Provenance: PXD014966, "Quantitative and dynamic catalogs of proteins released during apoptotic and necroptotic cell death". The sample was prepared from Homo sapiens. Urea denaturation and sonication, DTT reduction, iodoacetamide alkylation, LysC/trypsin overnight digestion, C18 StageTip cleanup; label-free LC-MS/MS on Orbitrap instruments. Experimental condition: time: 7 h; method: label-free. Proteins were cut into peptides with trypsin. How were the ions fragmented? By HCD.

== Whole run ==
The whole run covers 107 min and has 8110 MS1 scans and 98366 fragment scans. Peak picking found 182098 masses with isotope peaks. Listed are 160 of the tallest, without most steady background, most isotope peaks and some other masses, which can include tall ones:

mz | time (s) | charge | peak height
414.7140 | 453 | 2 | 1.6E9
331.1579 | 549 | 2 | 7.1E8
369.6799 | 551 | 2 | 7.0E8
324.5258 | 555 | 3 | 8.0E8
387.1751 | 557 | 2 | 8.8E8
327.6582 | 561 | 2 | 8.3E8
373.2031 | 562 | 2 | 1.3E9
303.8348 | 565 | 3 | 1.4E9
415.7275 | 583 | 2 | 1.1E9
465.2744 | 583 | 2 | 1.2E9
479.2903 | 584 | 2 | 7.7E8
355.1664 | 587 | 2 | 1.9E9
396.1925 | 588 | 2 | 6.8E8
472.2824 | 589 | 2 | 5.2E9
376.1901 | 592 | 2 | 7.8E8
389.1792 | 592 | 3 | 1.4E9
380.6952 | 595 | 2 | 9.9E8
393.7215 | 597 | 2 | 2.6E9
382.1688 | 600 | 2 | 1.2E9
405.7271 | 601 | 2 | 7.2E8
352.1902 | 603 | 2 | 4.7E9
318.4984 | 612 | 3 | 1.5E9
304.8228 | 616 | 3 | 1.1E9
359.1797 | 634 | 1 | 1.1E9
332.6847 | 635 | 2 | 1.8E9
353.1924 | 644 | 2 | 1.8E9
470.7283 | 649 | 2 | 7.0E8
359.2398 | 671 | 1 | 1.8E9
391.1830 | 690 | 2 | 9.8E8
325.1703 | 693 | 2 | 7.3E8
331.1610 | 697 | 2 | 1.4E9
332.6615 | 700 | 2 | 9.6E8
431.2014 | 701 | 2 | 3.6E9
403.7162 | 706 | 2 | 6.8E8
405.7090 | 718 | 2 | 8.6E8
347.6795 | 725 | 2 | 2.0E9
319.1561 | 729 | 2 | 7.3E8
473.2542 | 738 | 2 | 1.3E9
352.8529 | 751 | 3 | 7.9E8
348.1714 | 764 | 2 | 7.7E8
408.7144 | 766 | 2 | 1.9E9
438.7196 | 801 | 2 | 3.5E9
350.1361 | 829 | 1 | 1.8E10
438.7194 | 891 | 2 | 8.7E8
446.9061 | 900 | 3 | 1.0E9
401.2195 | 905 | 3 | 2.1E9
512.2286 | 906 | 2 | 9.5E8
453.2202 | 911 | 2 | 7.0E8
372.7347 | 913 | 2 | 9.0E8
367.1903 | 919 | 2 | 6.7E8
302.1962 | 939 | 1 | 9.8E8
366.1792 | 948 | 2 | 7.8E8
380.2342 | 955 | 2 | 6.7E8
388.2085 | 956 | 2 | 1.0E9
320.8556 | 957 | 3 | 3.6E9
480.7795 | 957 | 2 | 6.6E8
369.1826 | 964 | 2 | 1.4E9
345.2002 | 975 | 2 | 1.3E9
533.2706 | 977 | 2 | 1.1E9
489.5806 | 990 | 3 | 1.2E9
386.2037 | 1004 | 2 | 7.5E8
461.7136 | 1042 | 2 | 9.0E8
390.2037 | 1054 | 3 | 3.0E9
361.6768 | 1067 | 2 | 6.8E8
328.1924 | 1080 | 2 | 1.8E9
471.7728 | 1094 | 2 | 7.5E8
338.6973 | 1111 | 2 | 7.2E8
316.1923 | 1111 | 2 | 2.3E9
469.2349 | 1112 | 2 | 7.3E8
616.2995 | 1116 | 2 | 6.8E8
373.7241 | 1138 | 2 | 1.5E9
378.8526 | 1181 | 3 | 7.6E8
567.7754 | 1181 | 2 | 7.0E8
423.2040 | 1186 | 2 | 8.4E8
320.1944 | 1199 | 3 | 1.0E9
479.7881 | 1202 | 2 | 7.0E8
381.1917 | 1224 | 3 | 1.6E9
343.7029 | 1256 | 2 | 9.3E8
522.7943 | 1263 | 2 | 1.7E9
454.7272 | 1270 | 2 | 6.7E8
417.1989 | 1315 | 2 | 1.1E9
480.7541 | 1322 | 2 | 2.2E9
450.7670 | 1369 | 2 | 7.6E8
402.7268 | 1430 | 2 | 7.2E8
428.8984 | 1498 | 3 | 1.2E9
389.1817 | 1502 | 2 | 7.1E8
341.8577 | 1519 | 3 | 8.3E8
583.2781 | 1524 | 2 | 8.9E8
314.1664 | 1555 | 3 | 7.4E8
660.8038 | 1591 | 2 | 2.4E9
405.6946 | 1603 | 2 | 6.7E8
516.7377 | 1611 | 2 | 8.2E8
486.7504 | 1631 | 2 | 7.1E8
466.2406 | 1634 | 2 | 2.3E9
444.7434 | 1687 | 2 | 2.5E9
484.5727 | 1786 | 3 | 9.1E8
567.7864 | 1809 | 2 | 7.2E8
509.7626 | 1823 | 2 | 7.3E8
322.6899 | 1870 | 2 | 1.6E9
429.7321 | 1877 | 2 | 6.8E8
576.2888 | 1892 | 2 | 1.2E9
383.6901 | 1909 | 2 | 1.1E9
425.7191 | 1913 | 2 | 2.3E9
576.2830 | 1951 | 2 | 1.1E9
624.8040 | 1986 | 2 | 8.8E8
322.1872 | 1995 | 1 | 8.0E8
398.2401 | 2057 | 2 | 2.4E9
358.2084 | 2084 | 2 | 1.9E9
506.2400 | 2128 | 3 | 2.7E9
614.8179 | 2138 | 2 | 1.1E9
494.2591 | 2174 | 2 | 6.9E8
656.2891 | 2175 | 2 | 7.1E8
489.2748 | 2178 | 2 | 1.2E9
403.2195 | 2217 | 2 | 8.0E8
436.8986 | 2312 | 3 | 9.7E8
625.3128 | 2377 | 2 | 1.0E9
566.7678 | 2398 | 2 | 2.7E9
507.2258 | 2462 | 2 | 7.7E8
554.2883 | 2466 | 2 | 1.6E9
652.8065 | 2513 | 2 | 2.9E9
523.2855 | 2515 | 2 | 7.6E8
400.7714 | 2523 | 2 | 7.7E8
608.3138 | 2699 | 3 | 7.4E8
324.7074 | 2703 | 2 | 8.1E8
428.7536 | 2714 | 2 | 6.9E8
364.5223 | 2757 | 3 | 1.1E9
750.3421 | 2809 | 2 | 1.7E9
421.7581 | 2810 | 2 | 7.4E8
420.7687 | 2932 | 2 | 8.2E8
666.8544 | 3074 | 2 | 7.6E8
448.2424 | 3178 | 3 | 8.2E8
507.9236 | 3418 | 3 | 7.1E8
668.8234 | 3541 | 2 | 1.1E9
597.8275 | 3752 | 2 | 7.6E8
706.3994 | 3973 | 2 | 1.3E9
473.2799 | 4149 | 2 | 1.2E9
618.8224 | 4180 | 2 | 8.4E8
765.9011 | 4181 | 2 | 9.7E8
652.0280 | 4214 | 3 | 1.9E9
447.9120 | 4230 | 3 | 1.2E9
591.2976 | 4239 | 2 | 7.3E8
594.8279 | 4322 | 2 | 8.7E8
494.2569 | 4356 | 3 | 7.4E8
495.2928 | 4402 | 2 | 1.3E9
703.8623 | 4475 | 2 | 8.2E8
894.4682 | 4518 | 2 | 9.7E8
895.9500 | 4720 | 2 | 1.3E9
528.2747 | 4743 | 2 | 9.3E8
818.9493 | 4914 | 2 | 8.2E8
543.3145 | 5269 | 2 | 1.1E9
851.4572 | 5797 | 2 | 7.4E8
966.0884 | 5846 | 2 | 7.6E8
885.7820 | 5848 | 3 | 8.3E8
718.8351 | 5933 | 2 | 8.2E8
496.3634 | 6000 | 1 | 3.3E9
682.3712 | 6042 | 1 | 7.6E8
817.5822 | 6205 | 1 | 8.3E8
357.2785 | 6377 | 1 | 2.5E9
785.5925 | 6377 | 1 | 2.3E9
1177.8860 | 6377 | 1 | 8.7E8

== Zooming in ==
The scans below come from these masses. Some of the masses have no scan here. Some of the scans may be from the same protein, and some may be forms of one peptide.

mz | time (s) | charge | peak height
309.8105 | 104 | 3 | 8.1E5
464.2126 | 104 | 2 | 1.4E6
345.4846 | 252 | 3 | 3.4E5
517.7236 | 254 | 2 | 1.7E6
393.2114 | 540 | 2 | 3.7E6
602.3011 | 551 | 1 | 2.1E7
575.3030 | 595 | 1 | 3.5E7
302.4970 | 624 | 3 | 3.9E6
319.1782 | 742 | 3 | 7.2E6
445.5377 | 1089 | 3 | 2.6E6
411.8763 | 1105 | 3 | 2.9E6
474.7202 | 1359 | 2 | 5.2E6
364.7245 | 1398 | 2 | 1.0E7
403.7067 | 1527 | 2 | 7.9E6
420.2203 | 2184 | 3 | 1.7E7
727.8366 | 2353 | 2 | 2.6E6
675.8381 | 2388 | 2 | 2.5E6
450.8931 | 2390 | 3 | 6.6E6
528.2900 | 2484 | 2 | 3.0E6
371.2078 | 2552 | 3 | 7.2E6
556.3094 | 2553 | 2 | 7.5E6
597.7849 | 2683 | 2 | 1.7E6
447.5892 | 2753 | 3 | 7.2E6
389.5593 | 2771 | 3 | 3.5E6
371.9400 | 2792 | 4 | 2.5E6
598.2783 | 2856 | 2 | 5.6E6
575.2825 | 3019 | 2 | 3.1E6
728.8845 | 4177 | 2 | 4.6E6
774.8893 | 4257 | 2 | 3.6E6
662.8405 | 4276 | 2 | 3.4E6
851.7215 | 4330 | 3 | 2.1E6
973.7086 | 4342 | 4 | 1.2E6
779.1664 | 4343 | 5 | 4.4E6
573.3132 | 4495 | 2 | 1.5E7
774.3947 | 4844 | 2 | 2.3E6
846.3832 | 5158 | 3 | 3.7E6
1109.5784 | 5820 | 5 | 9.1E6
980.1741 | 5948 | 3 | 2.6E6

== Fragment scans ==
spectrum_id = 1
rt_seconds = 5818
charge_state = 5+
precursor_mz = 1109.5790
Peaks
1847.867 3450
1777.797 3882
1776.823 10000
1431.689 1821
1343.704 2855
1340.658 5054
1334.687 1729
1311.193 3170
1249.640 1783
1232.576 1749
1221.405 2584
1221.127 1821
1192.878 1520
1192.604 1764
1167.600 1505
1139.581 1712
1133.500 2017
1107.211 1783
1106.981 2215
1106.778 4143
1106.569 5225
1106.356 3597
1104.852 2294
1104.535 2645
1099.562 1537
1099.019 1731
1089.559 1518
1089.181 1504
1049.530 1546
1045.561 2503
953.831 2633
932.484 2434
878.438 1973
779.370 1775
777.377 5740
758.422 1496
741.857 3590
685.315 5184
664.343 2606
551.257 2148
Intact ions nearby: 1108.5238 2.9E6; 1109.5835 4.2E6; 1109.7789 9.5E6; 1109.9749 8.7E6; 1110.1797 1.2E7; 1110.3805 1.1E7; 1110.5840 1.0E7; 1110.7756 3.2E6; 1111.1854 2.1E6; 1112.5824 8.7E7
Assignments: none
Best candidate: not identified

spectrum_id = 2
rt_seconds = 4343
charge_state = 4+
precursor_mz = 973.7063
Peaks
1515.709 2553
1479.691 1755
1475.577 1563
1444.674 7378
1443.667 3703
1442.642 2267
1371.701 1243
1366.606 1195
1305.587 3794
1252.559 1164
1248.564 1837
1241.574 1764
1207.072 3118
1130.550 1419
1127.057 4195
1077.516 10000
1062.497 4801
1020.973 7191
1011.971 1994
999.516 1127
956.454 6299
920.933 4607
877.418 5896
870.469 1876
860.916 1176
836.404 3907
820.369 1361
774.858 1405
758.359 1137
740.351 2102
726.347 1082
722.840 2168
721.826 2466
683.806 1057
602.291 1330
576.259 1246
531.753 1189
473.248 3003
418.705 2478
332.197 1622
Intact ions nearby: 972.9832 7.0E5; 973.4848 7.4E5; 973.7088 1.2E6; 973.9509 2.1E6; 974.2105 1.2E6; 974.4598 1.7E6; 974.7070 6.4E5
Assignments: y5+ = 473.248, y6+ +E = 602.291, y8+ +PH = 836.404, y8++ = 418.705, y10+ +PE = 1062.497, y10++ = 531.753, y12+ +GE = 1248.564, y13+ +G = 1305.587, y14+ +H = 1442.642, y14++ = 721.826, y17++ +PTL = 877.418, y18++ +S = 920.933, y19++ +A = 956.454, y20++ +E = 1020.973, y21++ +L = 1077.516, y22++ +V = 1127.057, y23++ +C[+57.0215] = 1207.072, b12+ = 1252.559, b13+ +N = 1366.606, b13++ = 683.806, b14+ +L = 1479.691, b14++ = 740.351, b15++ +C[+57.0215] = 820.369, y20-H2O++ = 1011.971
Best candidate: ASGPPGNEHLYENLC[+57.0215]VLEASPTLHGGEPEPHEGPGSR
Estimated confidence: 90%
From: Docking protein 3 (DOK3, Q7L591)

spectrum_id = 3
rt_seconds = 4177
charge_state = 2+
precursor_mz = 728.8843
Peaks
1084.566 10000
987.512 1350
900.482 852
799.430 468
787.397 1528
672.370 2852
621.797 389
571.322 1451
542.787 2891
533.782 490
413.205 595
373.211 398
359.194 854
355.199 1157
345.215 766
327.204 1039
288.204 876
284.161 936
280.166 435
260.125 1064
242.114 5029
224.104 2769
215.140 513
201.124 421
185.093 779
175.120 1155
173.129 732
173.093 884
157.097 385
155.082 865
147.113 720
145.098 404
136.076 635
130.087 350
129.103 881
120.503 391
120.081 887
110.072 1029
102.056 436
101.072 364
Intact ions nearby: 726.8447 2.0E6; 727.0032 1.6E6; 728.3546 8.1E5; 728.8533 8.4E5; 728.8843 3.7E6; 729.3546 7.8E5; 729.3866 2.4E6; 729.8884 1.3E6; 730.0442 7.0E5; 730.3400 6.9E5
Assignments: y1+ +R = 175.120, y2+ +L = 288.204, y5+ +PGE = 571.322, y6+ +T = 672.370, y7+ +D = 787.397, y8+ +L = 900.482, y9+ +S = 987.512, y10+ +P = 1084.566, y10++ = 542.787, b2+ +AT = 173.093, b3+ +S = 260.125, b4+ +L = 373.211, y10-H2O++ = 533.782, b2-H2O+ = 155.082, b3-H2O+ = 242.114, b4-H2O+ = 355.199, a2+ = 145.098, a4+ = 345.215, int PS-CO = 157.097, int SL-CO = 173.129, int PS = 185.093, int SL = 201.124, int PSLD = 413.205, immonium E = 102.056
Best candidate: ATSLPSLDTPGELR
Estimated confidence: 99%
From: Docking protein 3 (DOK3, Q7L591)

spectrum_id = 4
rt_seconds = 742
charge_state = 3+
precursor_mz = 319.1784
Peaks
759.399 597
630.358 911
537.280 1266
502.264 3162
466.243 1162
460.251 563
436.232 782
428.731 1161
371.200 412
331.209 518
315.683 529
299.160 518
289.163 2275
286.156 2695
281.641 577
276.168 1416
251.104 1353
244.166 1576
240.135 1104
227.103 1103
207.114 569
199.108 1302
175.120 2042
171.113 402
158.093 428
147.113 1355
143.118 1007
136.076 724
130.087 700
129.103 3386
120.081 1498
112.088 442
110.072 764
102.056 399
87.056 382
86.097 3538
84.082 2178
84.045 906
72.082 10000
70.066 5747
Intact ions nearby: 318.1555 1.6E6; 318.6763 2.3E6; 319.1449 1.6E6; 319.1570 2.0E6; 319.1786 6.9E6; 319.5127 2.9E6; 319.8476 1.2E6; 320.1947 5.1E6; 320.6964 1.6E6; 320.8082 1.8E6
Assignments: y1+ +R = 175.120, y2+ +T = 276.168, y4+ +PE = 502.264, y5+ +K = 630.358, y5++ = 315.683, y6+ +E = 759.399, y7++ +P = 428.731, y7+++ = 286.156, y1-NH3+ = 158.093, y6-H2O++ = 371.200, int PE-CO = 199.108, int PE = 227.103, immonium P = 70.066, immonium V = 72.082, immonium E-H2O = 84.045, immonium K-NH3 = 84.082, immonium E = 102.056, immonium R-NH3 = 112.088
Best candidate: VPEKPETR
Estimated confidence: 99%
From: Spliceosome associated factor 3, U4/U6 recycling protein (SART3, Q15020)

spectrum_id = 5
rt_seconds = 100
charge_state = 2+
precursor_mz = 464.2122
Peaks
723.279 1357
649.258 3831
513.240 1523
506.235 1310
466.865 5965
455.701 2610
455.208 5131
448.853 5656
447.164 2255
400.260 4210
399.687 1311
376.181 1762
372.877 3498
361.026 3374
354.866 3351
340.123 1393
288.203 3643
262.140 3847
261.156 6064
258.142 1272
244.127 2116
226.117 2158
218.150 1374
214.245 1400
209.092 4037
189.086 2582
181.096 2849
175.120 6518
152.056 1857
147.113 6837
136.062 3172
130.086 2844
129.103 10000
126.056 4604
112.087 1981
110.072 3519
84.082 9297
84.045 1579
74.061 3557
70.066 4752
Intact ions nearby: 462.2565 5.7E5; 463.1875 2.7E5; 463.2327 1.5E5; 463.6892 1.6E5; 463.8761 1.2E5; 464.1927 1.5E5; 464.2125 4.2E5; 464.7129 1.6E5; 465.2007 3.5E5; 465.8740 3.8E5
Assignments: y1+ +K = 147.113, y2+ +N = 261.156, y3+ +D = 376.181, y4+ +H = 513.240, y7++ +PTS = 399.687, y1-H2O+ = 129.103, y1-NH3+ = 130.086, y2-NH3+ = 244.127, b2-H2O+ = 209.092, b6-H2O+ = 649.258, parent-H2O++ = 455.208, parent-NH3++ = 455.701, int SHD = 340.123, immonium P = 70.066, immonium T = 74.061, immonium E-H2O = 84.045, immonium K-NH3 = 84.082, immonium H = 110.072
Best candidate: EPTSHDNK
Estimated confidence: 99%
From: E3 SUMO-protein ligase RanBP2 (RANBP2, P49792)

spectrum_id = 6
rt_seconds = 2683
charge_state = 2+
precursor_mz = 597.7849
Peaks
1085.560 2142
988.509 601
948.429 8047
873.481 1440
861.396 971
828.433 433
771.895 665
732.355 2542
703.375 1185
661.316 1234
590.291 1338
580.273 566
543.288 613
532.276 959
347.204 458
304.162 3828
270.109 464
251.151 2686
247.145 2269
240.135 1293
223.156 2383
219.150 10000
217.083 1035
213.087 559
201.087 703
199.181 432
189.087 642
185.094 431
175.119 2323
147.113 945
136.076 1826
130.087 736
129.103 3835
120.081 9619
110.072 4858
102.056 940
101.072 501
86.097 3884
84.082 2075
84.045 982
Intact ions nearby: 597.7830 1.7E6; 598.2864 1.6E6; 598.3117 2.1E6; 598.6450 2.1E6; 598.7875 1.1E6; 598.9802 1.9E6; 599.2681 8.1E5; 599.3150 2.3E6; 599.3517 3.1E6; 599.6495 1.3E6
Assignments: y1+ +R = 175.119, y2+ +E = 304.162, y4+ +LD = 532.276, y5+ +E = 661.316, y6+ +A = 732.355, y7+ +E = 861.396, y8+ +S = 948.429, b2+ +FV = 247.145, a2+ = 219.150, int SE-CO = 189.087, int EA = 201.087, int SE = 217.083, immonium E-H2O = 84.045, immonium L/I = 86.097, immonium E = 102.056, immonium F = 120.081
Best candidate: FVSEAELDER
Estimated confidence: 99%
From: PSME3-interacting protein (PSME3IP1, Q9GZU8)
Further peaks fit a co-eluting peptide: HLAEEKPDGLINEATR, 3+, precursor 598.31. Ions: b2+ = 251.151, y3+ = 347.204, b5+ = 580.273, y5+ = 590.291, y6+ = 703.375, y8+ = 873.481, y9+ = 988.509, y10+ = 1085.560

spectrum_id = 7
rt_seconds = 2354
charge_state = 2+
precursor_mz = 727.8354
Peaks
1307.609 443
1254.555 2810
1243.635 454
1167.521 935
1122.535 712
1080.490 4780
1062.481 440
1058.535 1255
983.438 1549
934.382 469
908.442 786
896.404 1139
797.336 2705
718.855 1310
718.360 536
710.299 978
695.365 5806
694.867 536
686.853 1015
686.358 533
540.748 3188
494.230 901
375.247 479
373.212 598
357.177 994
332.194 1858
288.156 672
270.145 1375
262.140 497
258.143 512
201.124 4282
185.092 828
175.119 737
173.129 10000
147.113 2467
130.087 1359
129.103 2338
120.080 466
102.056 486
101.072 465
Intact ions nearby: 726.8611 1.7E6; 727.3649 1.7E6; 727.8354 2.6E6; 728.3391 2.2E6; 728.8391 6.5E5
Assignments: y1+ +K = 147.113, y2+ +D = 262.140, y4+ +TM = 494.230, y6+ +SE = 710.299, y7+ +S = 797.336, y8+ +V = 896.404, y9+ +S = 983.438, y10+ +P = 1080.490, y10++ = 540.748, y11+ +S = 1167.521, y12+ +S = 1254.555, b2+ +SI = 201.124, b3+ +S = 288.156, y1-H2O+ = 129.103, y1-NH3+ = 130.087, b3-H2O+ = 270.145, b4-H2O+ = 357.177, a2+ = 173.129, int SP = 185.092, immonium E = 102.056
Best candidate: SISSPSVSSETMDK
Estimated confidence: 99%
From: E3 SUMO-protein ligase RanBP2 (RANBP2, P49792)

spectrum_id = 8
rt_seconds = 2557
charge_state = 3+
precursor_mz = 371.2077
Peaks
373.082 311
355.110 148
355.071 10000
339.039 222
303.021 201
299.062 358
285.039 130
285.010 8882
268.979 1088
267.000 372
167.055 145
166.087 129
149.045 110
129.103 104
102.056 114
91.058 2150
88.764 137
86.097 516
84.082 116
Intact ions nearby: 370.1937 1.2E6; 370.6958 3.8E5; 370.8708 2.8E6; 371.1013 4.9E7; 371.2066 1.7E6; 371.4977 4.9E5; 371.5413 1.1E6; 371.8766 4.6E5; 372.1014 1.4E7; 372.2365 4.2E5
Assignments: y1-H2O+ = 129.103, immonium K-NH3 = 84.082, immonium L/I = 86.097, immonium E = 102.056
Best candidate: GHVSLAAELSK
Estimated confidence: 60%
Alternative assignments: something else (40%)
From: E3 SUMO-protein ligase RanBP2 (RANBP2, P49792), if the peptide is right

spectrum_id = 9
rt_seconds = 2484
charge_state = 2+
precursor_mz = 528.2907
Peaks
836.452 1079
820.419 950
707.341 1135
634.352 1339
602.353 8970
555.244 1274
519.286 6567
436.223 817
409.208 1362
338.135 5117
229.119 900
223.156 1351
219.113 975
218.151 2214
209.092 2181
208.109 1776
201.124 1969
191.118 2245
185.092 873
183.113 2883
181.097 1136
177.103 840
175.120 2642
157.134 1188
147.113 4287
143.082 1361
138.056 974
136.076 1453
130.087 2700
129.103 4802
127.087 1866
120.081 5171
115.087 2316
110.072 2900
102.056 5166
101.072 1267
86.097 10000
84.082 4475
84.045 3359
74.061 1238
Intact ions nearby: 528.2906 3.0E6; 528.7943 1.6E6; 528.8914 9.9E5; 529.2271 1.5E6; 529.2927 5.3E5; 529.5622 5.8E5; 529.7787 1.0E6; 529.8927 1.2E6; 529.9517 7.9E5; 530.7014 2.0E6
Assignments: y1+ +K = 147.113, y2+ +A = 218.151, y6+ = 602.353, y1-H2O+ = 129.103, y1-NH3+ = 130.087, y2-NH3+ = 201.124, b2-H2O+ = 208.109, b2-NH3+ = 209.092, b3-NH3+ = 338.135, b4-H2O+ = 436.223, b7-H2O+ = 707.341, b8-H2O+ = 820.419, a1+ = 101.072, parent-H2O++ = 519.286, int PS = 185.092, int EV = 229.119, immonium E-H2O = 84.045, immonium K-NH3 = 84.082, immonium L/I = 86.097, immonium E = 102.056
Best candidate: QPEVPSSLAK
Estimated confidence: 90%
From: Protein Niban 1 (NIBAN1, Q9BZQ8)

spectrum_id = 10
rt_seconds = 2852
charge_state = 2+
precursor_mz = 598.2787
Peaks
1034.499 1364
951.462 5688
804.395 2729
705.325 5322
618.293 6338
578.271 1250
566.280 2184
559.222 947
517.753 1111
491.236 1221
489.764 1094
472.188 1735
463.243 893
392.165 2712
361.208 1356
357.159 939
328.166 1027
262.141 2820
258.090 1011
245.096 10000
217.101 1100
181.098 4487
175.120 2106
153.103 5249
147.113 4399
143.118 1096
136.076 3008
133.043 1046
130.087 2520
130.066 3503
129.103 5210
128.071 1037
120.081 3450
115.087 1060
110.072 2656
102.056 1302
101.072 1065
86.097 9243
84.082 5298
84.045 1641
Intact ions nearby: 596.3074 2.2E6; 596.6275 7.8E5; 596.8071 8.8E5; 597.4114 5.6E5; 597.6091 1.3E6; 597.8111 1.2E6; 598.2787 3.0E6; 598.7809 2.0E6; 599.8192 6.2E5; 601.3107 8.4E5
Assignments: y1+ +K = 147.113, y2+ +D = 262.141, y3+ +V = 361.208, y5+ +PC[+57.0215] = 618.293, y6+ +S = 705.325, y7+ +V = 804.395, y8+ +F = 951.462, b2+ +PM[+15.9949] = 245.096, b3+ +F = 392.165, b4+ +V = 491.236, b5+ +S = 578.271, y1-H2O+ = 129.103, y1-NH3+ = 130.087, y9-CH4SO+ = 1034.499, b2-CH4SO+ = 181.098, b3-CH4SO+ = 328.166, a2+ = 217.101, parent-CH4SO++ = 566.280, int PC[+57.0215] = 258.090, int PC[+57.0215]V = 357.159, int PC[+57.0215]VD = 472.188, immonium K-NH3 = 84.082, immonium F = 120.081, immonium C(cam) = 133.043
Best candidate: PM[+15.9949]FVSPC[+57.0215]VDK
Estimated confidence: 99%
From: Spliceosome associated factor 3, U4/U6 recycling protein (SART3, Q15020)

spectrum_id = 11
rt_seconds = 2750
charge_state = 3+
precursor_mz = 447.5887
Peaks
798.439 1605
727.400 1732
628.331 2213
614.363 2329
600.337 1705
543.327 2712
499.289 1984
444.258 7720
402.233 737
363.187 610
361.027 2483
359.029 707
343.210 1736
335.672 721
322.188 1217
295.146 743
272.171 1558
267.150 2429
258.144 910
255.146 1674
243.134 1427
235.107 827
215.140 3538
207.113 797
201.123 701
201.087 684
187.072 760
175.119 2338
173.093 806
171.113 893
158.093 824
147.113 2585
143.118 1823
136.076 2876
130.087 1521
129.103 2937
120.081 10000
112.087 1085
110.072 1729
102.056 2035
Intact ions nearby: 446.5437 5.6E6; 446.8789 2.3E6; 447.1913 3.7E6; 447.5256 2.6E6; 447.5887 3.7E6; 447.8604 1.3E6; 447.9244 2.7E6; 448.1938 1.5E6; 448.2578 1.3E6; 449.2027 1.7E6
Assignments: y1+ +R = 175.119, y2+ +P = 272.171, y3+ +A = 343.210, y4+ +T = 444.258, y5+ +V = 543.327, y6+ +A = 614.363, b6+ = 628.331, b7+ +V = 727.400, b8+ +A = 798.439, y1-NH3+ = 158.093, y2-NH3+ = 255.146, a6+ = 600.337, immonium E = 102.056, immonium R-NH3 = 112.087
Best candidate: KAELEGVAVTAPR
Estimated confidence: 99%
From: Coiled-coil domain-containing protein 9 (CCDC9, Q9Y3X0)

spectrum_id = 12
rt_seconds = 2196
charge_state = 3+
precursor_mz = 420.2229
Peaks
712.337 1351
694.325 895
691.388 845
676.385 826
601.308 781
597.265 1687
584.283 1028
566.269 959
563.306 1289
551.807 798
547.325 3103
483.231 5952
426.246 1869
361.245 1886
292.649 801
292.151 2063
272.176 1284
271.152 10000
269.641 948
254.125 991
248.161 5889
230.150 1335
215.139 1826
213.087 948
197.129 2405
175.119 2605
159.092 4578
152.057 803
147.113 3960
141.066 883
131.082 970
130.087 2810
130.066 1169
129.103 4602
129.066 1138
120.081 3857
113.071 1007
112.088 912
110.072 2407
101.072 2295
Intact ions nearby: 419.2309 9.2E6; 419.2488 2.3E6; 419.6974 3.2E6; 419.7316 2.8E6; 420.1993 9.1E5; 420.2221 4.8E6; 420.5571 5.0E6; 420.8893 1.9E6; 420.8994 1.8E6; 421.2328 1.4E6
Assignments: y1+ +K = 147.113, y2+ +T = 248.161, y3+ +I = 361.245, y4+ +W = 547.325, b2+ +RN = 271.152, b4+ +PD = 483.231, b5+ +T = 584.283, b6+ +Q = 712.337, y1-H2O+ = 129.103, y1-NH3+ = 130.087, y2-H2O+ = 230.150, b2-NH3+ = 254.125, b5-H2O+ = 566.269, b6-H2O+ = 694.325, int IT-H2O = 197.129, int PD = 213.087, int IT = 215.139, immonium Q = 101.072, immonium R-NH3 = 112.088, immonium W = 159.092
Best candidate: RNPDTQWITK
Estimated confidence: 99%
From: Large ribosomal subunit protein eL15 (RPL15, P61313)

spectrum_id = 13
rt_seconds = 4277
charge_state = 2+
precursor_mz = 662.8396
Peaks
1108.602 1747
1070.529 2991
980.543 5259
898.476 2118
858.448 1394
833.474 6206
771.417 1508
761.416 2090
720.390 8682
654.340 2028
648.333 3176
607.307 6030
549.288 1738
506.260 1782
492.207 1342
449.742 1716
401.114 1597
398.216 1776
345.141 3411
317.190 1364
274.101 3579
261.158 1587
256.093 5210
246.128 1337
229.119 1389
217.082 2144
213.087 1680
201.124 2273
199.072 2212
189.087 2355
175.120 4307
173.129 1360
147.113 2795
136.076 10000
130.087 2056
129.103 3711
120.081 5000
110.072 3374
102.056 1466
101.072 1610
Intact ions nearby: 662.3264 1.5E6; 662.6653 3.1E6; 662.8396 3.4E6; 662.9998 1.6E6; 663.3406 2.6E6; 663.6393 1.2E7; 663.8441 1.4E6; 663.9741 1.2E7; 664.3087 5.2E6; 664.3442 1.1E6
Assignments: y1+ +R = 175.120, y4+ +TTE = 506.260, y5+ +T = 607.307, y6+ +L = 720.390, y7+ +L = 833.474, y8+ +F = 980.543, y10+ +GA = 1108.602, b2+ +DT = 217.082, b3+ +G = 274.101, b4+ +A = 345.141, b5+ +F = 492.207, b2-H2O+ = 199.072, b3-H2O+ = 256.093, a2+ = 189.087, immonium E = 102.056, immonium F = 120.081
Best candidate: DTGAFLLTTTER
Estimated confidence: 99%
From: Docking protein 3 (DOK3, Q7L591)
Further peaks fit a co-eluting peptide: ASIQEC[+57.0215]ILPDSPLYHNK, 3+, precursor 662.33. Ions: y1+ = 147.113, y2+ = 261.158, y3+ = 398.216, y6+ = 771.417, y7+ = 858.448, y9+ = 1070.529

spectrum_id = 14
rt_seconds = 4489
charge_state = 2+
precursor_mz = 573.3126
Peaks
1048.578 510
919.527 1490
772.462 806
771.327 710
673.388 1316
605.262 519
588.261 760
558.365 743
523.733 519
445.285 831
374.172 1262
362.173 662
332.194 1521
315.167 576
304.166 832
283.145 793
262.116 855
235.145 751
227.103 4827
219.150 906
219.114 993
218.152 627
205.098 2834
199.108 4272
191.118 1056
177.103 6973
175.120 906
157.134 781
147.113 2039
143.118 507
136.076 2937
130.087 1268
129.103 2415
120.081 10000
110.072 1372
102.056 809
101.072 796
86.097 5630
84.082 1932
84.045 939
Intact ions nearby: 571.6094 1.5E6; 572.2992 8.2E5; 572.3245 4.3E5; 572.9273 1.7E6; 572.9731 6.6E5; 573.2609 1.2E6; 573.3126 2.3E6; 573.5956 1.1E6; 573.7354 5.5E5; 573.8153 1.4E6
Assignments: none
Best candidate: no peptide assigned

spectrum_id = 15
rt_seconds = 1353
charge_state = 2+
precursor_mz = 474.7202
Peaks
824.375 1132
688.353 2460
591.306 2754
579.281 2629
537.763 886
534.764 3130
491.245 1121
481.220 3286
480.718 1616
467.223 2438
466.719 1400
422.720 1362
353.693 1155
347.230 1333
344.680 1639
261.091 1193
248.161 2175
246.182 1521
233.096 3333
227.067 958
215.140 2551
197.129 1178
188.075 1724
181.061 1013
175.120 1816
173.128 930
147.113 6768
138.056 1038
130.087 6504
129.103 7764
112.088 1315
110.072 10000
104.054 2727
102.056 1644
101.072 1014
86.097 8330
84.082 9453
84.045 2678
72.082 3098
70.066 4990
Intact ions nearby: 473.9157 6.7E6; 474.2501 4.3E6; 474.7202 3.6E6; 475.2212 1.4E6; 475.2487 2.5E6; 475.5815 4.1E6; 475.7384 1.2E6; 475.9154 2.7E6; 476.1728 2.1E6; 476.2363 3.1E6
Assignments: y1+ +K = 147.113, y2+ +V = 246.182, y3+ +T = 347.230, y5+ +DE = 591.306, y6+ +P = 688.353, y6++ = 344.680, b2+ +ME = 261.091, y1-H2O+ = 129.103, y1-NH3+ = 130.087, a2+ = 233.096, immonium P = 70.066, immonium V = 72.082, immonium E-H2O = 84.045, immonium K-NH3 = 84.082, immonium E = 102.056, immonium M = 104.054
Best candidate: MEPDETVK
Estimated confidence: 98%
From: UV excision repair protein RAD23 homolog A (RAD23A, P54725)

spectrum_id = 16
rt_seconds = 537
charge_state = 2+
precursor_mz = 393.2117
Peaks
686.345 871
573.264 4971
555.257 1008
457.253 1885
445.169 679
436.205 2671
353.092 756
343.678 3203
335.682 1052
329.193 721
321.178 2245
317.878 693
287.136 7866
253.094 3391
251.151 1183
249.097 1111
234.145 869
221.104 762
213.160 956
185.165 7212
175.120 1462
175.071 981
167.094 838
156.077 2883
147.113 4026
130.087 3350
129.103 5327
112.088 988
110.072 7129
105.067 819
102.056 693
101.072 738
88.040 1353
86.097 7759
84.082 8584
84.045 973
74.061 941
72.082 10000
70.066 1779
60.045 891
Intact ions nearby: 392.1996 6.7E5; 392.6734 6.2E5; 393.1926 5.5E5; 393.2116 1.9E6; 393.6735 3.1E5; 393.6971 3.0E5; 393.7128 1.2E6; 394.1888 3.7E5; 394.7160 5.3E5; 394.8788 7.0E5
Assignments: y1+ +K = 147.113, y2+ +S = 234.145, y3+ +S = 321.178, y4+ +D = 436.205, y5+ +H = 573.264, y5++ = 287.136, y6+ +L = 686.345, y6++ = 343.678, b2+ +VL = 213.160, y1-H2O+ = 129.103, y1-NH3+ = 130.087, y5-H2O+ = 555.257, a2+ = 185.165, int SS = 175.071, int LH = 251.151, int HD = 253.094, immonium S = 60.045, immonium V = 72.082, immonium K-NH3 = 84.082, immonium L/I = 86.097, immonium D = 88.040, immonium H = 110.072
Best candidate: VLHDSSK
Estimated confidence: 99%
From: Spliceosome associated factor 3, U4/U6 recycling protein (SART3, Q15020)

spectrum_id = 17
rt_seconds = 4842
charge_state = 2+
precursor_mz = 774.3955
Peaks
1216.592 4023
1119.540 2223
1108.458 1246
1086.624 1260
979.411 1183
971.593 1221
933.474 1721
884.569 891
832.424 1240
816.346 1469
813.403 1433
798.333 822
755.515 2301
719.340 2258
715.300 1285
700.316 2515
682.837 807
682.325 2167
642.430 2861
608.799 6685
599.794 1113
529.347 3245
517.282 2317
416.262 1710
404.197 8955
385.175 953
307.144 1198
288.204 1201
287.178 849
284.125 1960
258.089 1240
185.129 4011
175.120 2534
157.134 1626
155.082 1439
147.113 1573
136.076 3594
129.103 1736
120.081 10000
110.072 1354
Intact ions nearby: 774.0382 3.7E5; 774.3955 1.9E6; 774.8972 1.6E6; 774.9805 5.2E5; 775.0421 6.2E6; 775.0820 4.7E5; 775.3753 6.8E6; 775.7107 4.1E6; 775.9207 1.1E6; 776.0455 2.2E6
Assignments: y1+ +K = 147.113, y2+ +C[+57.0215] = 307.144, y3+ +P = 404.197, y4+ +I = 517.282, y6+ +SD = 719.340, y7+ +L = 832.424, y8+ +T = 933.474, y10+ +GE = 1119.540, y11+ +P = 1216.592, y11++ = 608.799, b2+ +LA = 185.129, y1-H2O+ = 129.103, y11-H2O++ = 599.794, a2+ = 157.134, int PG = 155.082, int PC[+57.0215] = 258.089, int PGE = 284.125, int PGET = 385.175, immonium F = 120.081
Best candidate: LAFPGETLSDIPC[+57.0215]K
Estimated confidence: 99%
From: Chromatin assembly factor 1 subunit A (CHAF1A, Q13111)
Further peaks fit a co-eluting peptide: GRDPSSDTYEEDSELLLQIR, 3+, precursor 775.04. Ions: y1+ = 175.120, y2+ = 288.204, y3+ = 416.262, y4+ = 529.347, y5+ = 642.430, b7+ = 715.300, y6+ = 755.515, b8+ = 816.346, y8+ = 971.593, b9+ = 979.411, y9+ = 1086.624, b10+ = 1108.458

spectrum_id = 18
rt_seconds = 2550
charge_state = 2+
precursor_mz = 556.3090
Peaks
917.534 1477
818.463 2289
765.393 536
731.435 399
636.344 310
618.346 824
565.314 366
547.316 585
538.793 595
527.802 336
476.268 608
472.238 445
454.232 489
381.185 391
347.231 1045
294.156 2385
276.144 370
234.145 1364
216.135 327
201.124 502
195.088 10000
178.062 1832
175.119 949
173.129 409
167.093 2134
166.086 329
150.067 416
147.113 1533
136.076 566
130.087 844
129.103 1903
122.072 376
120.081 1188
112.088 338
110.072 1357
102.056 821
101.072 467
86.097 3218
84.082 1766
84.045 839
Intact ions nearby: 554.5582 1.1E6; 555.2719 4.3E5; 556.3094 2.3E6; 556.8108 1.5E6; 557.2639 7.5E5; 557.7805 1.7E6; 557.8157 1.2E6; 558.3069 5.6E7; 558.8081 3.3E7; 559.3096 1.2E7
Assignments: y1+ +K = 147.113, y2+ +S = 234.145, y3+ +L = 347.231, y4+ +E = 476.268, y5+ +A = 547.316, y6+ +A = 618.346, y7+ +L = 731.435, y8+ +S = 818.463, y9+ +V = 917.534, y10++ +H = 527.802, b2+ +GH = 195.088, b3+ +V = 294.156, b4+ +S = 381.185, b6+ +LA = 565.314, b7+ +A = 636.344, b8+ +E = 765.393, y1-H2O+ = 129.103, y1-NH3+ = 130.087, y2-H2O+ = 216.135, b3-H2O+ = 276.144, a2+ = 167.093, int SL-CO = 173.129, int SL = 201.124, immonium E-H2O = 84.045, immonium K-NH3 = 84.082, immonium L/I = 86.097, immonium E = 102.056, immonium H = 110.072
Best candidate: GHVSLAAELSK
Estimated confidence: 99%
From: E3 SUMO-protein ligase RanBP2 (RANBP2, P49792)

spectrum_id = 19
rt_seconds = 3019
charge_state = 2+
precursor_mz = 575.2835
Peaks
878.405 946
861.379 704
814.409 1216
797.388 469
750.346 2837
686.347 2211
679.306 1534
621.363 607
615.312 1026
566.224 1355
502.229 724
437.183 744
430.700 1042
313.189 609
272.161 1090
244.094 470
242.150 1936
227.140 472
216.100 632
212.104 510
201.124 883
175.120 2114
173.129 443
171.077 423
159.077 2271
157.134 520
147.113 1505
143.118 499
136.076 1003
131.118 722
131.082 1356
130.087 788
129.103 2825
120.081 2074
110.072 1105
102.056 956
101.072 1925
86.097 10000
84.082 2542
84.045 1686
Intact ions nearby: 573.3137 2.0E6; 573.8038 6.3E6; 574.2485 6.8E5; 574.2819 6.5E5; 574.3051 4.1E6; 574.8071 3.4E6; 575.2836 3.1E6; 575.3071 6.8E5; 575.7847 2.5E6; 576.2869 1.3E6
Assignments: y1+ +R = 175.120, y3+ +M[+15.9949]D = 437.183, y4+ +E = 566.224, y5+ +L = 679.306, y6+ +A = 750.346, y7+ +Q = 878.405, b2+ +SA = 159.077, b3+ +L = 272.161, y4-CH4SO+ = 502.229, y5-CH4SO+ = 615.312, y6-CH4SO+ = 686.347, y7-CH4SO+ = 814.409, y7-NH3+ = 861.379, y7-H2O++ = 430.700, a2+ = 131.082, int LQ = 242.150, int ALQ = 313.189, immonium E-H2O = 84.045, immonium L/I = 86.097, immonium Q = 101.072, immonium E = 102.056
Best candidate: SALQALEM[+15.9949]DR
Estimated confidence: 99%
From: Spliceosome associated factor 3, U4/U6 recycling protein (SART3, Q15020)

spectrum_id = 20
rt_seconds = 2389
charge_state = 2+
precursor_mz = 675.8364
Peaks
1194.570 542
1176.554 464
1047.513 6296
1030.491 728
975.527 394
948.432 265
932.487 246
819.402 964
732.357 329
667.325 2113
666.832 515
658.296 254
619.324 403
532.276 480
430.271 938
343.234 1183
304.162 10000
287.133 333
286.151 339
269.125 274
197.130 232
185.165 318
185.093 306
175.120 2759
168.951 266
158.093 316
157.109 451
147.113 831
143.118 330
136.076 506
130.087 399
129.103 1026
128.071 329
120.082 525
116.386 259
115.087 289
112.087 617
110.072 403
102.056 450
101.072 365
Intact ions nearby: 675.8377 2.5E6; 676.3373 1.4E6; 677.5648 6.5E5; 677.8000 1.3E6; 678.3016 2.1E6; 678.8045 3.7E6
Relative to scan 6, this peptide measures about 156.10 Da heavier. Shared peaks include scan 6's y1+, y2+, y4+, y6+ and y8+.
Assignments: y1+ +R = 175.120, y2+ +E = 304.162, y4+ +LD = 532.276, y6+ +AE = 732.357, y8+ +SE = 948.432, y10+ +FV = 1194.570, b5+ = 619.324, b7+ +AE = 819.402, b8+ +L = 932.487, b9+ +D = 1047.513, b10+ +E = 1176.554, y1-H2O+ = 157.109, y1-NH3+ = 158.093, y2-H2O+ = 286.151, y2-NH3+ = 287.133, b9-NH3+ = 1030.491, parent-H2O++ = 666.832, parent-NH3++ = 667.325, immonium E = 102.056, immonium R-NH3 = 112.087, immonium F = 120.082
Best candidate: RFVSEAELDER
Estimated confidence: 95%
From: PSME3-interacting protein (PSME3IP1, Q9GZU8)

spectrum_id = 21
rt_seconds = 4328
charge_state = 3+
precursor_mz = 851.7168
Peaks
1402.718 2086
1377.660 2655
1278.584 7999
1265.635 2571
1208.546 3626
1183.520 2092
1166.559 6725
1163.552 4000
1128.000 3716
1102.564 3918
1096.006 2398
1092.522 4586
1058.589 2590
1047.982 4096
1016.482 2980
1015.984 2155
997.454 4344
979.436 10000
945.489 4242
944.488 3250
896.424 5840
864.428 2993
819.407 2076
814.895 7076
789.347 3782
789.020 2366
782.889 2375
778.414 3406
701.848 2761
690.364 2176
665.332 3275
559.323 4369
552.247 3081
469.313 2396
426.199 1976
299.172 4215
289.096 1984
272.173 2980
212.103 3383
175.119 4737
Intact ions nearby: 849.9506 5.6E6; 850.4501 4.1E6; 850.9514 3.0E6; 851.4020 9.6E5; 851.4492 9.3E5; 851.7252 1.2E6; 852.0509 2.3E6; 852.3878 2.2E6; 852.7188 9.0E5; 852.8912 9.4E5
Assignments: y1+ +R = 175.119, y4+ +TM[+15.9949]E = 552.247, y5+ +L = 665.332, y6+ +L = 778.414, y9+ +C[+57.0215]EV = 1166.559, y10+ +V = 1265.635, y11++ +H = 701.848, y13++ +PE = 814.895, y14++ +Y = 896.424, y16++ +SD = 997.454, y17++ +T = 1047.982, y18++ +C[+57.0215] = 1128.000, b3+ +AVQ = 299.172, y9-CH4SO+ = 1102.564, y14-CH4SO++ = 864.428, y17-CH4SO++ = 1015.984, y19-NH3++ = 1183.520, y17-CH4SO++ isotope = 1016.482
Best candidate: AVQC[+57.0215]TSDYPEHVC[+57.0215]EVLLTM[+15.9949]ER
Estimated confidence: 99%
From: Spliceosome associated factor 3, U4/U6 recycling protein (SART3, Q15020)

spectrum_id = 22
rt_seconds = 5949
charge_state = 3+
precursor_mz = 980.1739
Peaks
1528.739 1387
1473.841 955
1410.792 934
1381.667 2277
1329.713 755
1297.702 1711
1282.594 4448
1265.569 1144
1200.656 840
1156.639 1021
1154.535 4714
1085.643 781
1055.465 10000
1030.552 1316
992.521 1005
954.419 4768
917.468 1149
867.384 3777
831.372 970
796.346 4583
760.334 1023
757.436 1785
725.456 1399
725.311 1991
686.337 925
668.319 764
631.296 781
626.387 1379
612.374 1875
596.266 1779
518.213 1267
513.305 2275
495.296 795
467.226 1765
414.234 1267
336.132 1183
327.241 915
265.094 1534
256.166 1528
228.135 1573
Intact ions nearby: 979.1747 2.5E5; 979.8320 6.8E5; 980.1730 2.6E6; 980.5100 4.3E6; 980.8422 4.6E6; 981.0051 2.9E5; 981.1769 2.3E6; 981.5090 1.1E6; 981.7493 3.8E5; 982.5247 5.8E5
Assignments: y3+ +YER = 467.226, y4+ +E = 596.266, y5+ +E = 725.311, y6+ +A = 796.346, y7+ +A = 867.384, y8+ +S = 954.419, y9+ +T = 1055.465, y10+ +V = 1154.535, y11+ +Q = 1282.594, y12+ +V = 1381.667, y13+ +F = 1528.739, b3+ +VVG = 256.166, b6+ +VSA = 513.305, b7+ +V = 612.374, b8+ +L = 725.456, b14+ = 1297.702, b15+ +L = 1410.792, y11-NH3+ = 1265.569, b6-H2O+ = 495.296, int VQ = 228.135
Best candidate: VVGVSAVLGTGLDELFVQVTSAAEEYER
Estimated confidence: 99%
From: GPN-loop GTPase 1 (GPN1, Q9HCN4)

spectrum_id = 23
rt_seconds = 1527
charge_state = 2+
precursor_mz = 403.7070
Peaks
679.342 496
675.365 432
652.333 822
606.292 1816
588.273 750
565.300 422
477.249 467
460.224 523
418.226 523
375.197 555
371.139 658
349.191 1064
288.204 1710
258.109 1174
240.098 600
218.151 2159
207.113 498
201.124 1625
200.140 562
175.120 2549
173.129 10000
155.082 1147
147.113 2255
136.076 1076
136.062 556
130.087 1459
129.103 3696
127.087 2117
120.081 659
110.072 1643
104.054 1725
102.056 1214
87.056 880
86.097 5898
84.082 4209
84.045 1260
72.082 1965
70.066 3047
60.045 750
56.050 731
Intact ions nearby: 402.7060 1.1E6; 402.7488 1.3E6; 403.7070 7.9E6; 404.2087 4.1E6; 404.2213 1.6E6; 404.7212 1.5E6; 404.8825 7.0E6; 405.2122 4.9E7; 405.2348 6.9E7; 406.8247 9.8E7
Assignments: y1+ +K = 147.113, y2+ +A = 218.151, y5+ +FAE = 565.300, y6+ +S = 652.333, y7++ +P = 375.197, b2+ +GP = 155.082, b5+ +SFA = 460.224, y1-H2O+ = 129.103, y1-NH3+ = 130.087, y2-H2O+ = 200.140, y2-NH3+ = 201.124, a2+ = 127.087, immonium S = 60.045, immonium P = 70.066, immonium E-H2O = 84.045, immonium K-NH3 = 84.082, immonium E = 102.056, immonium F = 120.081
Best candidate: GPSFAEAK
Estimated confidence: 99%
From: Tudor domain-containing protein 3 (TDRD3, Q9H7E2)

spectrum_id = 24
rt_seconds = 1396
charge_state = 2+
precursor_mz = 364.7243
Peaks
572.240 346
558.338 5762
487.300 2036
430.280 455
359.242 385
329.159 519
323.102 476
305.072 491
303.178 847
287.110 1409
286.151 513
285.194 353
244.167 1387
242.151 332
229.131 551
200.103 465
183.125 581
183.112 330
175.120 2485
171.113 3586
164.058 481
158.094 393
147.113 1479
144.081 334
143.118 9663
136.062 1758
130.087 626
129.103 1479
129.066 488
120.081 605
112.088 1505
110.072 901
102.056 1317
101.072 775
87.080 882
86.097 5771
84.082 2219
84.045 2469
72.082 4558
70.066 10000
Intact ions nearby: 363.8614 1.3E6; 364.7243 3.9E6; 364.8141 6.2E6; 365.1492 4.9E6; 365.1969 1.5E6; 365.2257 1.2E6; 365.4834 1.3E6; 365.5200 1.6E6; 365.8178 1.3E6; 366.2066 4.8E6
Assignments: y1+ +R = 175.120, y3+ +IA = 359.242, y4+ +A = 430.280, y5+ +G = 487.300, y6+ +A = 558.338, b2+ +AV = 171.113, b3+ +A = 242.151, y1-NH3+ = 158.094, y2-NH3+ = 229.131, a2+ = 143.118, int AG-CO = 101.072, int AG = 129.066, int AGA = 200.103, immonium V = 72.082, immonium L/I = 86.097, immonium R-NH3 = 112.088
Best candidate: AVAGAIAR
Estimated confidence: 98%
From: Docking protein 3 (DOK3, Q7L591)

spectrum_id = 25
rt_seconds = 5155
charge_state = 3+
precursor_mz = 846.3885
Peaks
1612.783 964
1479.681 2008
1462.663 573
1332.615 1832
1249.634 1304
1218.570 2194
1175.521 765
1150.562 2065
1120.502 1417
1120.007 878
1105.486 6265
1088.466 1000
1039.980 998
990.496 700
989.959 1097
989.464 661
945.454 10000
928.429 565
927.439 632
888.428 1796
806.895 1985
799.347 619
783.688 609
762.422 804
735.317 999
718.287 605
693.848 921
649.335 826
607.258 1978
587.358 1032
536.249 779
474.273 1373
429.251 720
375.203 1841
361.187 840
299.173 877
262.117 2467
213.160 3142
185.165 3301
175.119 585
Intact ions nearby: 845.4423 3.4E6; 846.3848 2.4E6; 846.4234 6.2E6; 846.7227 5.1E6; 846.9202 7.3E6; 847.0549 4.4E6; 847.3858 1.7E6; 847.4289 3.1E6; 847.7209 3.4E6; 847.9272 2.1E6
Compared with scan 21, the neutral mass is about 15.98 Da lighter. Recurring here: scan 21's b3+ and y1+. Shifted by that mass: that scan's y4+ to 536.249, y5+ to 649.335, y6+ to 762.422, y9+ to 1150.562, y10+ to 1249.634.
Assignments: y1+ +R = 175.119, y4+ +TME = 536.249, y5+ +L = 649.335, y6+ +L = 762.422, y9+ +C[+57.0215]EV = 1150.562, y10+ +V = 1249.634, y11++ +H = 693.848, y13+ +PE = 1612.783, y13++ = 806.895, y14++ +Y = 888.428, y16++ +SD = 989.464, y17++ +T = 1039.980, y18++ +C[+57.0215] = 1120.007, b3+ +AVQ = 299.173, y19-NH3++ = 1175.521, y16++ isotope = 989.959, y18++ isotope = 1120.502
Best candidate: AVQC[+57.0215]TSDYPEHVC[+57.0215]EVLLTMER
Estimated confidence: 99%
From: Spliceosome associated factor 3, U4/U6 recycling protein (SART3, Q15020)
Further peaks fit a co-eluting peptide: IVFNLC[+57.0215]PLQTEDDK, 2+, precursor 846.42. Ions: b2+ = 213.160, b4+ = 474.273, b5+ = 587.358, y5+ = 607.258, y6+ = 735.317, y8+ = 945.454, y9+ = 1105.486, y10+ = 1218.570, y11+ = 1332.615, y12+ = 1479.681

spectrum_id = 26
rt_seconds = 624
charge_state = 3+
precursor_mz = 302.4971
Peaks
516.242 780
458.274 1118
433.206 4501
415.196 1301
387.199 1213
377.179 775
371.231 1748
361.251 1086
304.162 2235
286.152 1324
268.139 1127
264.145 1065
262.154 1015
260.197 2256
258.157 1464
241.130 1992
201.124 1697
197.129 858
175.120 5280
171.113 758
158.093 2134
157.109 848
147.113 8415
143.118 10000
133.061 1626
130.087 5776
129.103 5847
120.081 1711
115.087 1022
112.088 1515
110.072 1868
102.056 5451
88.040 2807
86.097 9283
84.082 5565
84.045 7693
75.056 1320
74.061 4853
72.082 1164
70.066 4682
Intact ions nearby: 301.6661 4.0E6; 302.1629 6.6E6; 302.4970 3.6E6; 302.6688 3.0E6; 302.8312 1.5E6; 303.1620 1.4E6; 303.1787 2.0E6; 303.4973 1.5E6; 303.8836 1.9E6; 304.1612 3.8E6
Assignments: y1+ +K = 147.113, y1++ = 74.061, y2+ +L = 260.197, b2+ +TR = 258.157, b3+ +E = 387.199, b4+ +E = 516.242, y1-H2O+ = 129.103, y1-NH3+ = 130.087, y3-H2O+ = 371.231, b2-NH3+ = 241.130, int REE = 415.196, immonium E-H2O = 84.045, immonium K-NH3 = 84.082, immonium L/I = 86.097, immonium E = 102.056, immonium R-NH3 = 112.088
Best candidate: TREEELK selected as M+1
Estimated confidence: 85%
Alternative assignments: something else (15%)

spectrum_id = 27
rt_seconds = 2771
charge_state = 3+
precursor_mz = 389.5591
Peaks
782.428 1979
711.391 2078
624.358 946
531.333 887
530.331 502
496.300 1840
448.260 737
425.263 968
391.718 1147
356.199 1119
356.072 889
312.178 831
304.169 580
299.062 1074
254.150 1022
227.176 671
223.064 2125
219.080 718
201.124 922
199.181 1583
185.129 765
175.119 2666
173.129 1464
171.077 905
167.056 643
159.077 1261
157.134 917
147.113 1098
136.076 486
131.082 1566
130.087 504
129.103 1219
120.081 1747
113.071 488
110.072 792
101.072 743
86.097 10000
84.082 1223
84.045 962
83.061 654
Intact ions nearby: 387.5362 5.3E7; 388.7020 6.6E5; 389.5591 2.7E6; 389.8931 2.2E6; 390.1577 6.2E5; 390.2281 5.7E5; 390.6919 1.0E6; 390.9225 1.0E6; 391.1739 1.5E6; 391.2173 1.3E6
Assignments: y1+ +R = 175.119, y2+ +H = 312.178, y3+ +L = 425.263, y4+ +A = 496.300, y5+ +Q = 624.358, y6+ +S = 711.391, y6++ = 356.199, y7+ +A = 782.428, y7++ = 391.718, y8++ +L = 448.260, b2+ +AS = 159.077, y5-NH3++ = 304.169, b3-H2O+ = 254.150, a2+ = 131.082, int LA-CO = 157.134, int SL-CO = 173.129, int LA = 185.129, int LL-CO = 199.181, int SL = 201.124, int LL = 227.176, immonium Q-NH3 = 84.045, immonium L/I = 86.097, immonium Q = 101.072, immonium H = 110.072
Best candidate: ASLLASQALHR
Estimated confidence: 99%
From: RNA polymerase II-associated protein 1 (RPAP1, Q9BWH6)

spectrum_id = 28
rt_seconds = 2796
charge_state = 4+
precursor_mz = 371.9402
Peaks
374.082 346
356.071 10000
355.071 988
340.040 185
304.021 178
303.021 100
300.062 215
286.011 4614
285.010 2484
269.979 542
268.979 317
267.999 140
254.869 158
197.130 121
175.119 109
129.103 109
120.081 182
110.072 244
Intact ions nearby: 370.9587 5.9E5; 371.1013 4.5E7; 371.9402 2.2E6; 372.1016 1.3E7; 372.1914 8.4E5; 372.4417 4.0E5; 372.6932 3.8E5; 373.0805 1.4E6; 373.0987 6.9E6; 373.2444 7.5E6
Assignments: y1+ +R = 175.119, a2+ = 197.130, immonium H = 110.072, immonium F = 120.081
Best candidate: [-17.0265]-QLFHHLPHETSR
Estimated confidence: 60%
Alternative assignments: something else (40%)
From: E3 SUMO-protein ligase RanBP2 (RANBP2, P49792), if the peptide is right

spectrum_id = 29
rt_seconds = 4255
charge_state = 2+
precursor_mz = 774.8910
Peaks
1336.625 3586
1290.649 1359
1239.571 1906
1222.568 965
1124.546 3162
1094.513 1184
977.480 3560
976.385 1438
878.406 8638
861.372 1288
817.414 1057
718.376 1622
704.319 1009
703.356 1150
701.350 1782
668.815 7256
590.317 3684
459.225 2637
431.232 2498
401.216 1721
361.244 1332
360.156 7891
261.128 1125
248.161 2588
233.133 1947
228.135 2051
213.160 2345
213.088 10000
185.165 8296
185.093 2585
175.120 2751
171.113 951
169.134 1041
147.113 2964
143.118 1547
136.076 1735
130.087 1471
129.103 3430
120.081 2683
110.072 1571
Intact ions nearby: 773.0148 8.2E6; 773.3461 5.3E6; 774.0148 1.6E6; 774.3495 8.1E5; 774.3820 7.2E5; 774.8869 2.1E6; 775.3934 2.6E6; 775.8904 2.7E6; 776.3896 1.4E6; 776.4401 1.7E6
Assignments: y1+ +K = 147.113, y2+ +T = 248.161, y3+ +I = 361.244, y6+ +GGD = 590.317, y7+ +Q = 718.376, y8+ +C[+57.0215] = 878.406, y9+ +V = 977.480, y10+ +F = 1124.546, y11+ +D = 1239.571, y12+ +P = 1336.625, y12++ = 668.815, b2+ +VI = 213.160, y1-H2O+ = 129.103, y1-NH3+ = 130.087, y7-NH3+ = 701.350, y8-NH3+ = 861.372, a2+ = 185.165, int PD-CO = 185.093, int PD = 213.088, int PDF = 360.156, int PDFV = 459.225, immonium F = 120.081
Best candidate: VIPDFVC[+57.0215]QGGDITK
Estimated confidence: 99%
From: E3 SUMO-protein ligase RanBP2 (RANBP2, P49792)

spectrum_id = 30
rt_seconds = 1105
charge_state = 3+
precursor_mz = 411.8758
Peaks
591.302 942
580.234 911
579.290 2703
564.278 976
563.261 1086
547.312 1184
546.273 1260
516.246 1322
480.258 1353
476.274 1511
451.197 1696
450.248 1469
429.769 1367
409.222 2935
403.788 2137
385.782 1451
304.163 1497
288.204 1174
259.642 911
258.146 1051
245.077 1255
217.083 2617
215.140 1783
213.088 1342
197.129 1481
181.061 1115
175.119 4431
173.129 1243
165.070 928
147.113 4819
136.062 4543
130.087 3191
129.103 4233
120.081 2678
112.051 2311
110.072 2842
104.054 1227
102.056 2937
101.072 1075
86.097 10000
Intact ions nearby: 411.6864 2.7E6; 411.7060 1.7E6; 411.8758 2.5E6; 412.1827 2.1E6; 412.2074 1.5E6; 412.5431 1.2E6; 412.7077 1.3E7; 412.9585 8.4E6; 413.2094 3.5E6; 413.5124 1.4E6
Relative to scan 15, this peptide measures about 285.18 Da heavier. Recurring here: scan 15's y1+ and y5+. Moved by the same mass: scan 15's b2+ to 546.273 (b4+ here).
Assignments: y1+ +K = 147.113, y4+ +ETV = 476.274, y5+ +D = 591.302, b4+ = 546.273, y1-H2O+ = 129.103, y1-NH3+ = 130.087, immonium L/I = 86.097, immonium E = 102.056, immonium M = 104.054
Best candidate: IRM[+15.9949]EPDETVK
Estimated confidence: 90%
From: UV excision repair protein RAD23 homolog A (RAD23A, P54725)

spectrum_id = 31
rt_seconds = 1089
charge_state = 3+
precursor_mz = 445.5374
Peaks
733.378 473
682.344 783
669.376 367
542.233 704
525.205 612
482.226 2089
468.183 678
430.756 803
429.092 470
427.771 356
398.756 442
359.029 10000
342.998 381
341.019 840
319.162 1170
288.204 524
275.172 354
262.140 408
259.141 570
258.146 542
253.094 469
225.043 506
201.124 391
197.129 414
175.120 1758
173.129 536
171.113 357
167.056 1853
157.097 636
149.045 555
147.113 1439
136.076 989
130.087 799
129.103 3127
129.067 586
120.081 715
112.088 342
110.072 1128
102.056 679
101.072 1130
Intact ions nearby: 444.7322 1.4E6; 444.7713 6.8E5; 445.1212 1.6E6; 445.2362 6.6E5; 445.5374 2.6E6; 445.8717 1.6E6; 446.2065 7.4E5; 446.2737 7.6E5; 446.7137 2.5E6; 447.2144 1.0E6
Assignments: y1+ +K = 147.113, y2+ +D = 262.140, y3+ +G = 319.162, y4+ +Y = 482.226, y6+ +SI = 682.344, b2+ +HD = 253.094, b5+ +GTG = 468.183, b6+ +G = 525.205, y1-H2O+ = 129.103, y1-NH3+ = 130.087, immonium Q = 101.072, immonium H = 110.072, immonium Y = 136.076
Best candidate: HDGTGGQSIYGDK
Estimated confidence: 99%
From: E3 SUMO-protein ligase RanBP2 (RANBP2, P49792)

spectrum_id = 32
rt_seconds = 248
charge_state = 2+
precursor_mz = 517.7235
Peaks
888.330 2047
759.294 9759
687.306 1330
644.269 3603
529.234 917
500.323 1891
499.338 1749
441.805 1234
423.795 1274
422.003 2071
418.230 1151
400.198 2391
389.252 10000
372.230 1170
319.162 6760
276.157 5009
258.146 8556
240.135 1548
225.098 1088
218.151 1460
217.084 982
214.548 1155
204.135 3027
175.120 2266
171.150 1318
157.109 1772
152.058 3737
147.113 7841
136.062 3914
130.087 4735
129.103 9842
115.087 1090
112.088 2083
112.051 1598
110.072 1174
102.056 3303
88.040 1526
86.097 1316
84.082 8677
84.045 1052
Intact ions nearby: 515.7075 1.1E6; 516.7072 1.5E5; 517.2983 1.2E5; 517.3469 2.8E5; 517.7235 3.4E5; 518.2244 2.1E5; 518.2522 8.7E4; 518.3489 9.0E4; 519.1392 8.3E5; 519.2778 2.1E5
Assignments: y1+ +K = 147.113, y2+ +E = 276.157, b4+ = 400.198, b5+ +E = 529.234, b6+ +D = 644.269, b7+ +D = 759.294, b8+ +E = 888.330, y1-H2O+ = 129.103, y1-NH3+ = 130.087, y2-H2O+ = 258.146, immonium E-H2O = 84.045, immonium K-NH3 = 84.082, immonium D = 88.040, immonium E = 102.056, immonium R-NH3 = 112.088
Best candidate: RGADEDDEK
Estimated confidence: 99%
From: Spliceosome associated factor 3, U4/U6 recycling protein (SART3, Q15020)

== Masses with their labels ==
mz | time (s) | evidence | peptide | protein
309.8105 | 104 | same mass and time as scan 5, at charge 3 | EPTSHDNK | RANBP2
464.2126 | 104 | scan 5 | EPTSHDNK | RANBP2
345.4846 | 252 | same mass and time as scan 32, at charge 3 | RGADEDDEK | SART3
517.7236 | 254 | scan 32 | RGADEDDEK | SART3
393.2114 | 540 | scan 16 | VLHDSSK | SART3
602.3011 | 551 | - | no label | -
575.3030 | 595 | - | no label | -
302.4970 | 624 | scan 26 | TREEELK selected as M+1 | -
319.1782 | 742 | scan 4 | VPEKPETR | SART3
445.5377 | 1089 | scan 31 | HDGTGGQSIYGDK | RANBP2
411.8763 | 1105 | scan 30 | IRM[+15.9949]EPDETVK | RAD23A
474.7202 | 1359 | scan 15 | MEPDETVK | RAD23A
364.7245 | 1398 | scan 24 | AVAGAIAR | DOK3
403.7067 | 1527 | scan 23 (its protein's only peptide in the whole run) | GPSFAEAK | TDRD3 (rests on one peptide)
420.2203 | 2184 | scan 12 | RNPDTQWITK | RPL15
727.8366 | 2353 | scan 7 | SISSPSVSSETMDK | RANBP2
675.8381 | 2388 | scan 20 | RFVSEAELDER | PSME3IP1
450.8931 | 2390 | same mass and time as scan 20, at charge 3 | RFVSEAELDER | PSME3IP1
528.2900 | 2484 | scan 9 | QPEVPSSLAK | NIBAN1
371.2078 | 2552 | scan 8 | GHVSLAAELSK (uncertain) | RANBP2, if the peptide is right
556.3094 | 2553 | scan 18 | GHVSLAAELSK | RANBP2
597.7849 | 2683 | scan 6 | FVSEAELDER | PSME3IP1
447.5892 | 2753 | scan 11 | KAELEGVAVTAPR | CCDC9
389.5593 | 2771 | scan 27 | ASLLASQALHR | RPAP1
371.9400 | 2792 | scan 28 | [-17.0265]-QLFHHLPHETSR (uncertain) | RANBP2, if the peptide is right
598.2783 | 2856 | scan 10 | PM[+15.9949]FVSPC[+57.0215]VDK | SART3
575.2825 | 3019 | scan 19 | SALQALEM[+15.9949]DR | SART3
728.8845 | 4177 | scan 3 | ATSLPSLDTPGELR | DOK3
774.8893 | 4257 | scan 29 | VIPDFVC[+57.0215]QGGDITK | RANBP2
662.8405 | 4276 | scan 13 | DTGAFLLTTTER | DOK3
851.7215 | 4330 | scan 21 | AVQC[+57.0215]TSDYPEHVC[+57.0215]EVLLTM[+15.9949]ER | SART3
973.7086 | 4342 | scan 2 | ASGPPGNEHLYENLC[+57.0215]VLEASPTLHGGEPEPHEGPGSR | DOK3
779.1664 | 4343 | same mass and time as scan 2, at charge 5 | ASGPPGNEHLYENLC[+57.0215]VLEASPTLHGGEPEPHEGPGSR | DOK3
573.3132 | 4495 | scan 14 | no label | -
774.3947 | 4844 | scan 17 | LAFPGETLSDIPC[+57.0215]K | CHAF1A
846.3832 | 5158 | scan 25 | AVQC[+57.0215]TSDYPEHVC[+57.0215]EVLLTMER | SART3
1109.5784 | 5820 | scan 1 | no label | -
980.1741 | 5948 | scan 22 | VVGVSAVLGTGLDELFVQVTSAAEEYER | GPN1

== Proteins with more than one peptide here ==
- Scans 2, 3, 13 and 24: 4 peptides of Docking protein 3 (DOK3, Q7L591). These scans cover residues 147-158, 302-309, 328-341 and 388-424 of its 496 residues.
- Scans 4, 10, 16, 19, 21, 25 and 32: 6 peptides of Spliceosome associated factor 3, U4/U6 recycling protein (SART3, Q15020). These scans cover residues 534-554, 623-631, 695-701, 758-767, 774-783 and 883-890 of its 963 residues.
- Scans 5, 7, 18, 29 and 31: 5 peptides of E3 SUMO-protein ligase RanBP2 (RANBP2, P49792). These scans cover residues 1325-1332, 2802-2815, 3050-3060 and 3116-3142 of its 3224 residues. Scans 8 and 28 may belong here too.
- Scans 6 and 20: 2 peptides of PSME3-interacting protein (PSME3IP1, Q9GZU8). These scans cover residues 14-24 of its 254 residues.
- Scans 15 and 30: 2 peptides of UV excision repair protein RAD23 homolog A (RAD23A, P54725). These scans cover residues 17-26 of its 363 residues.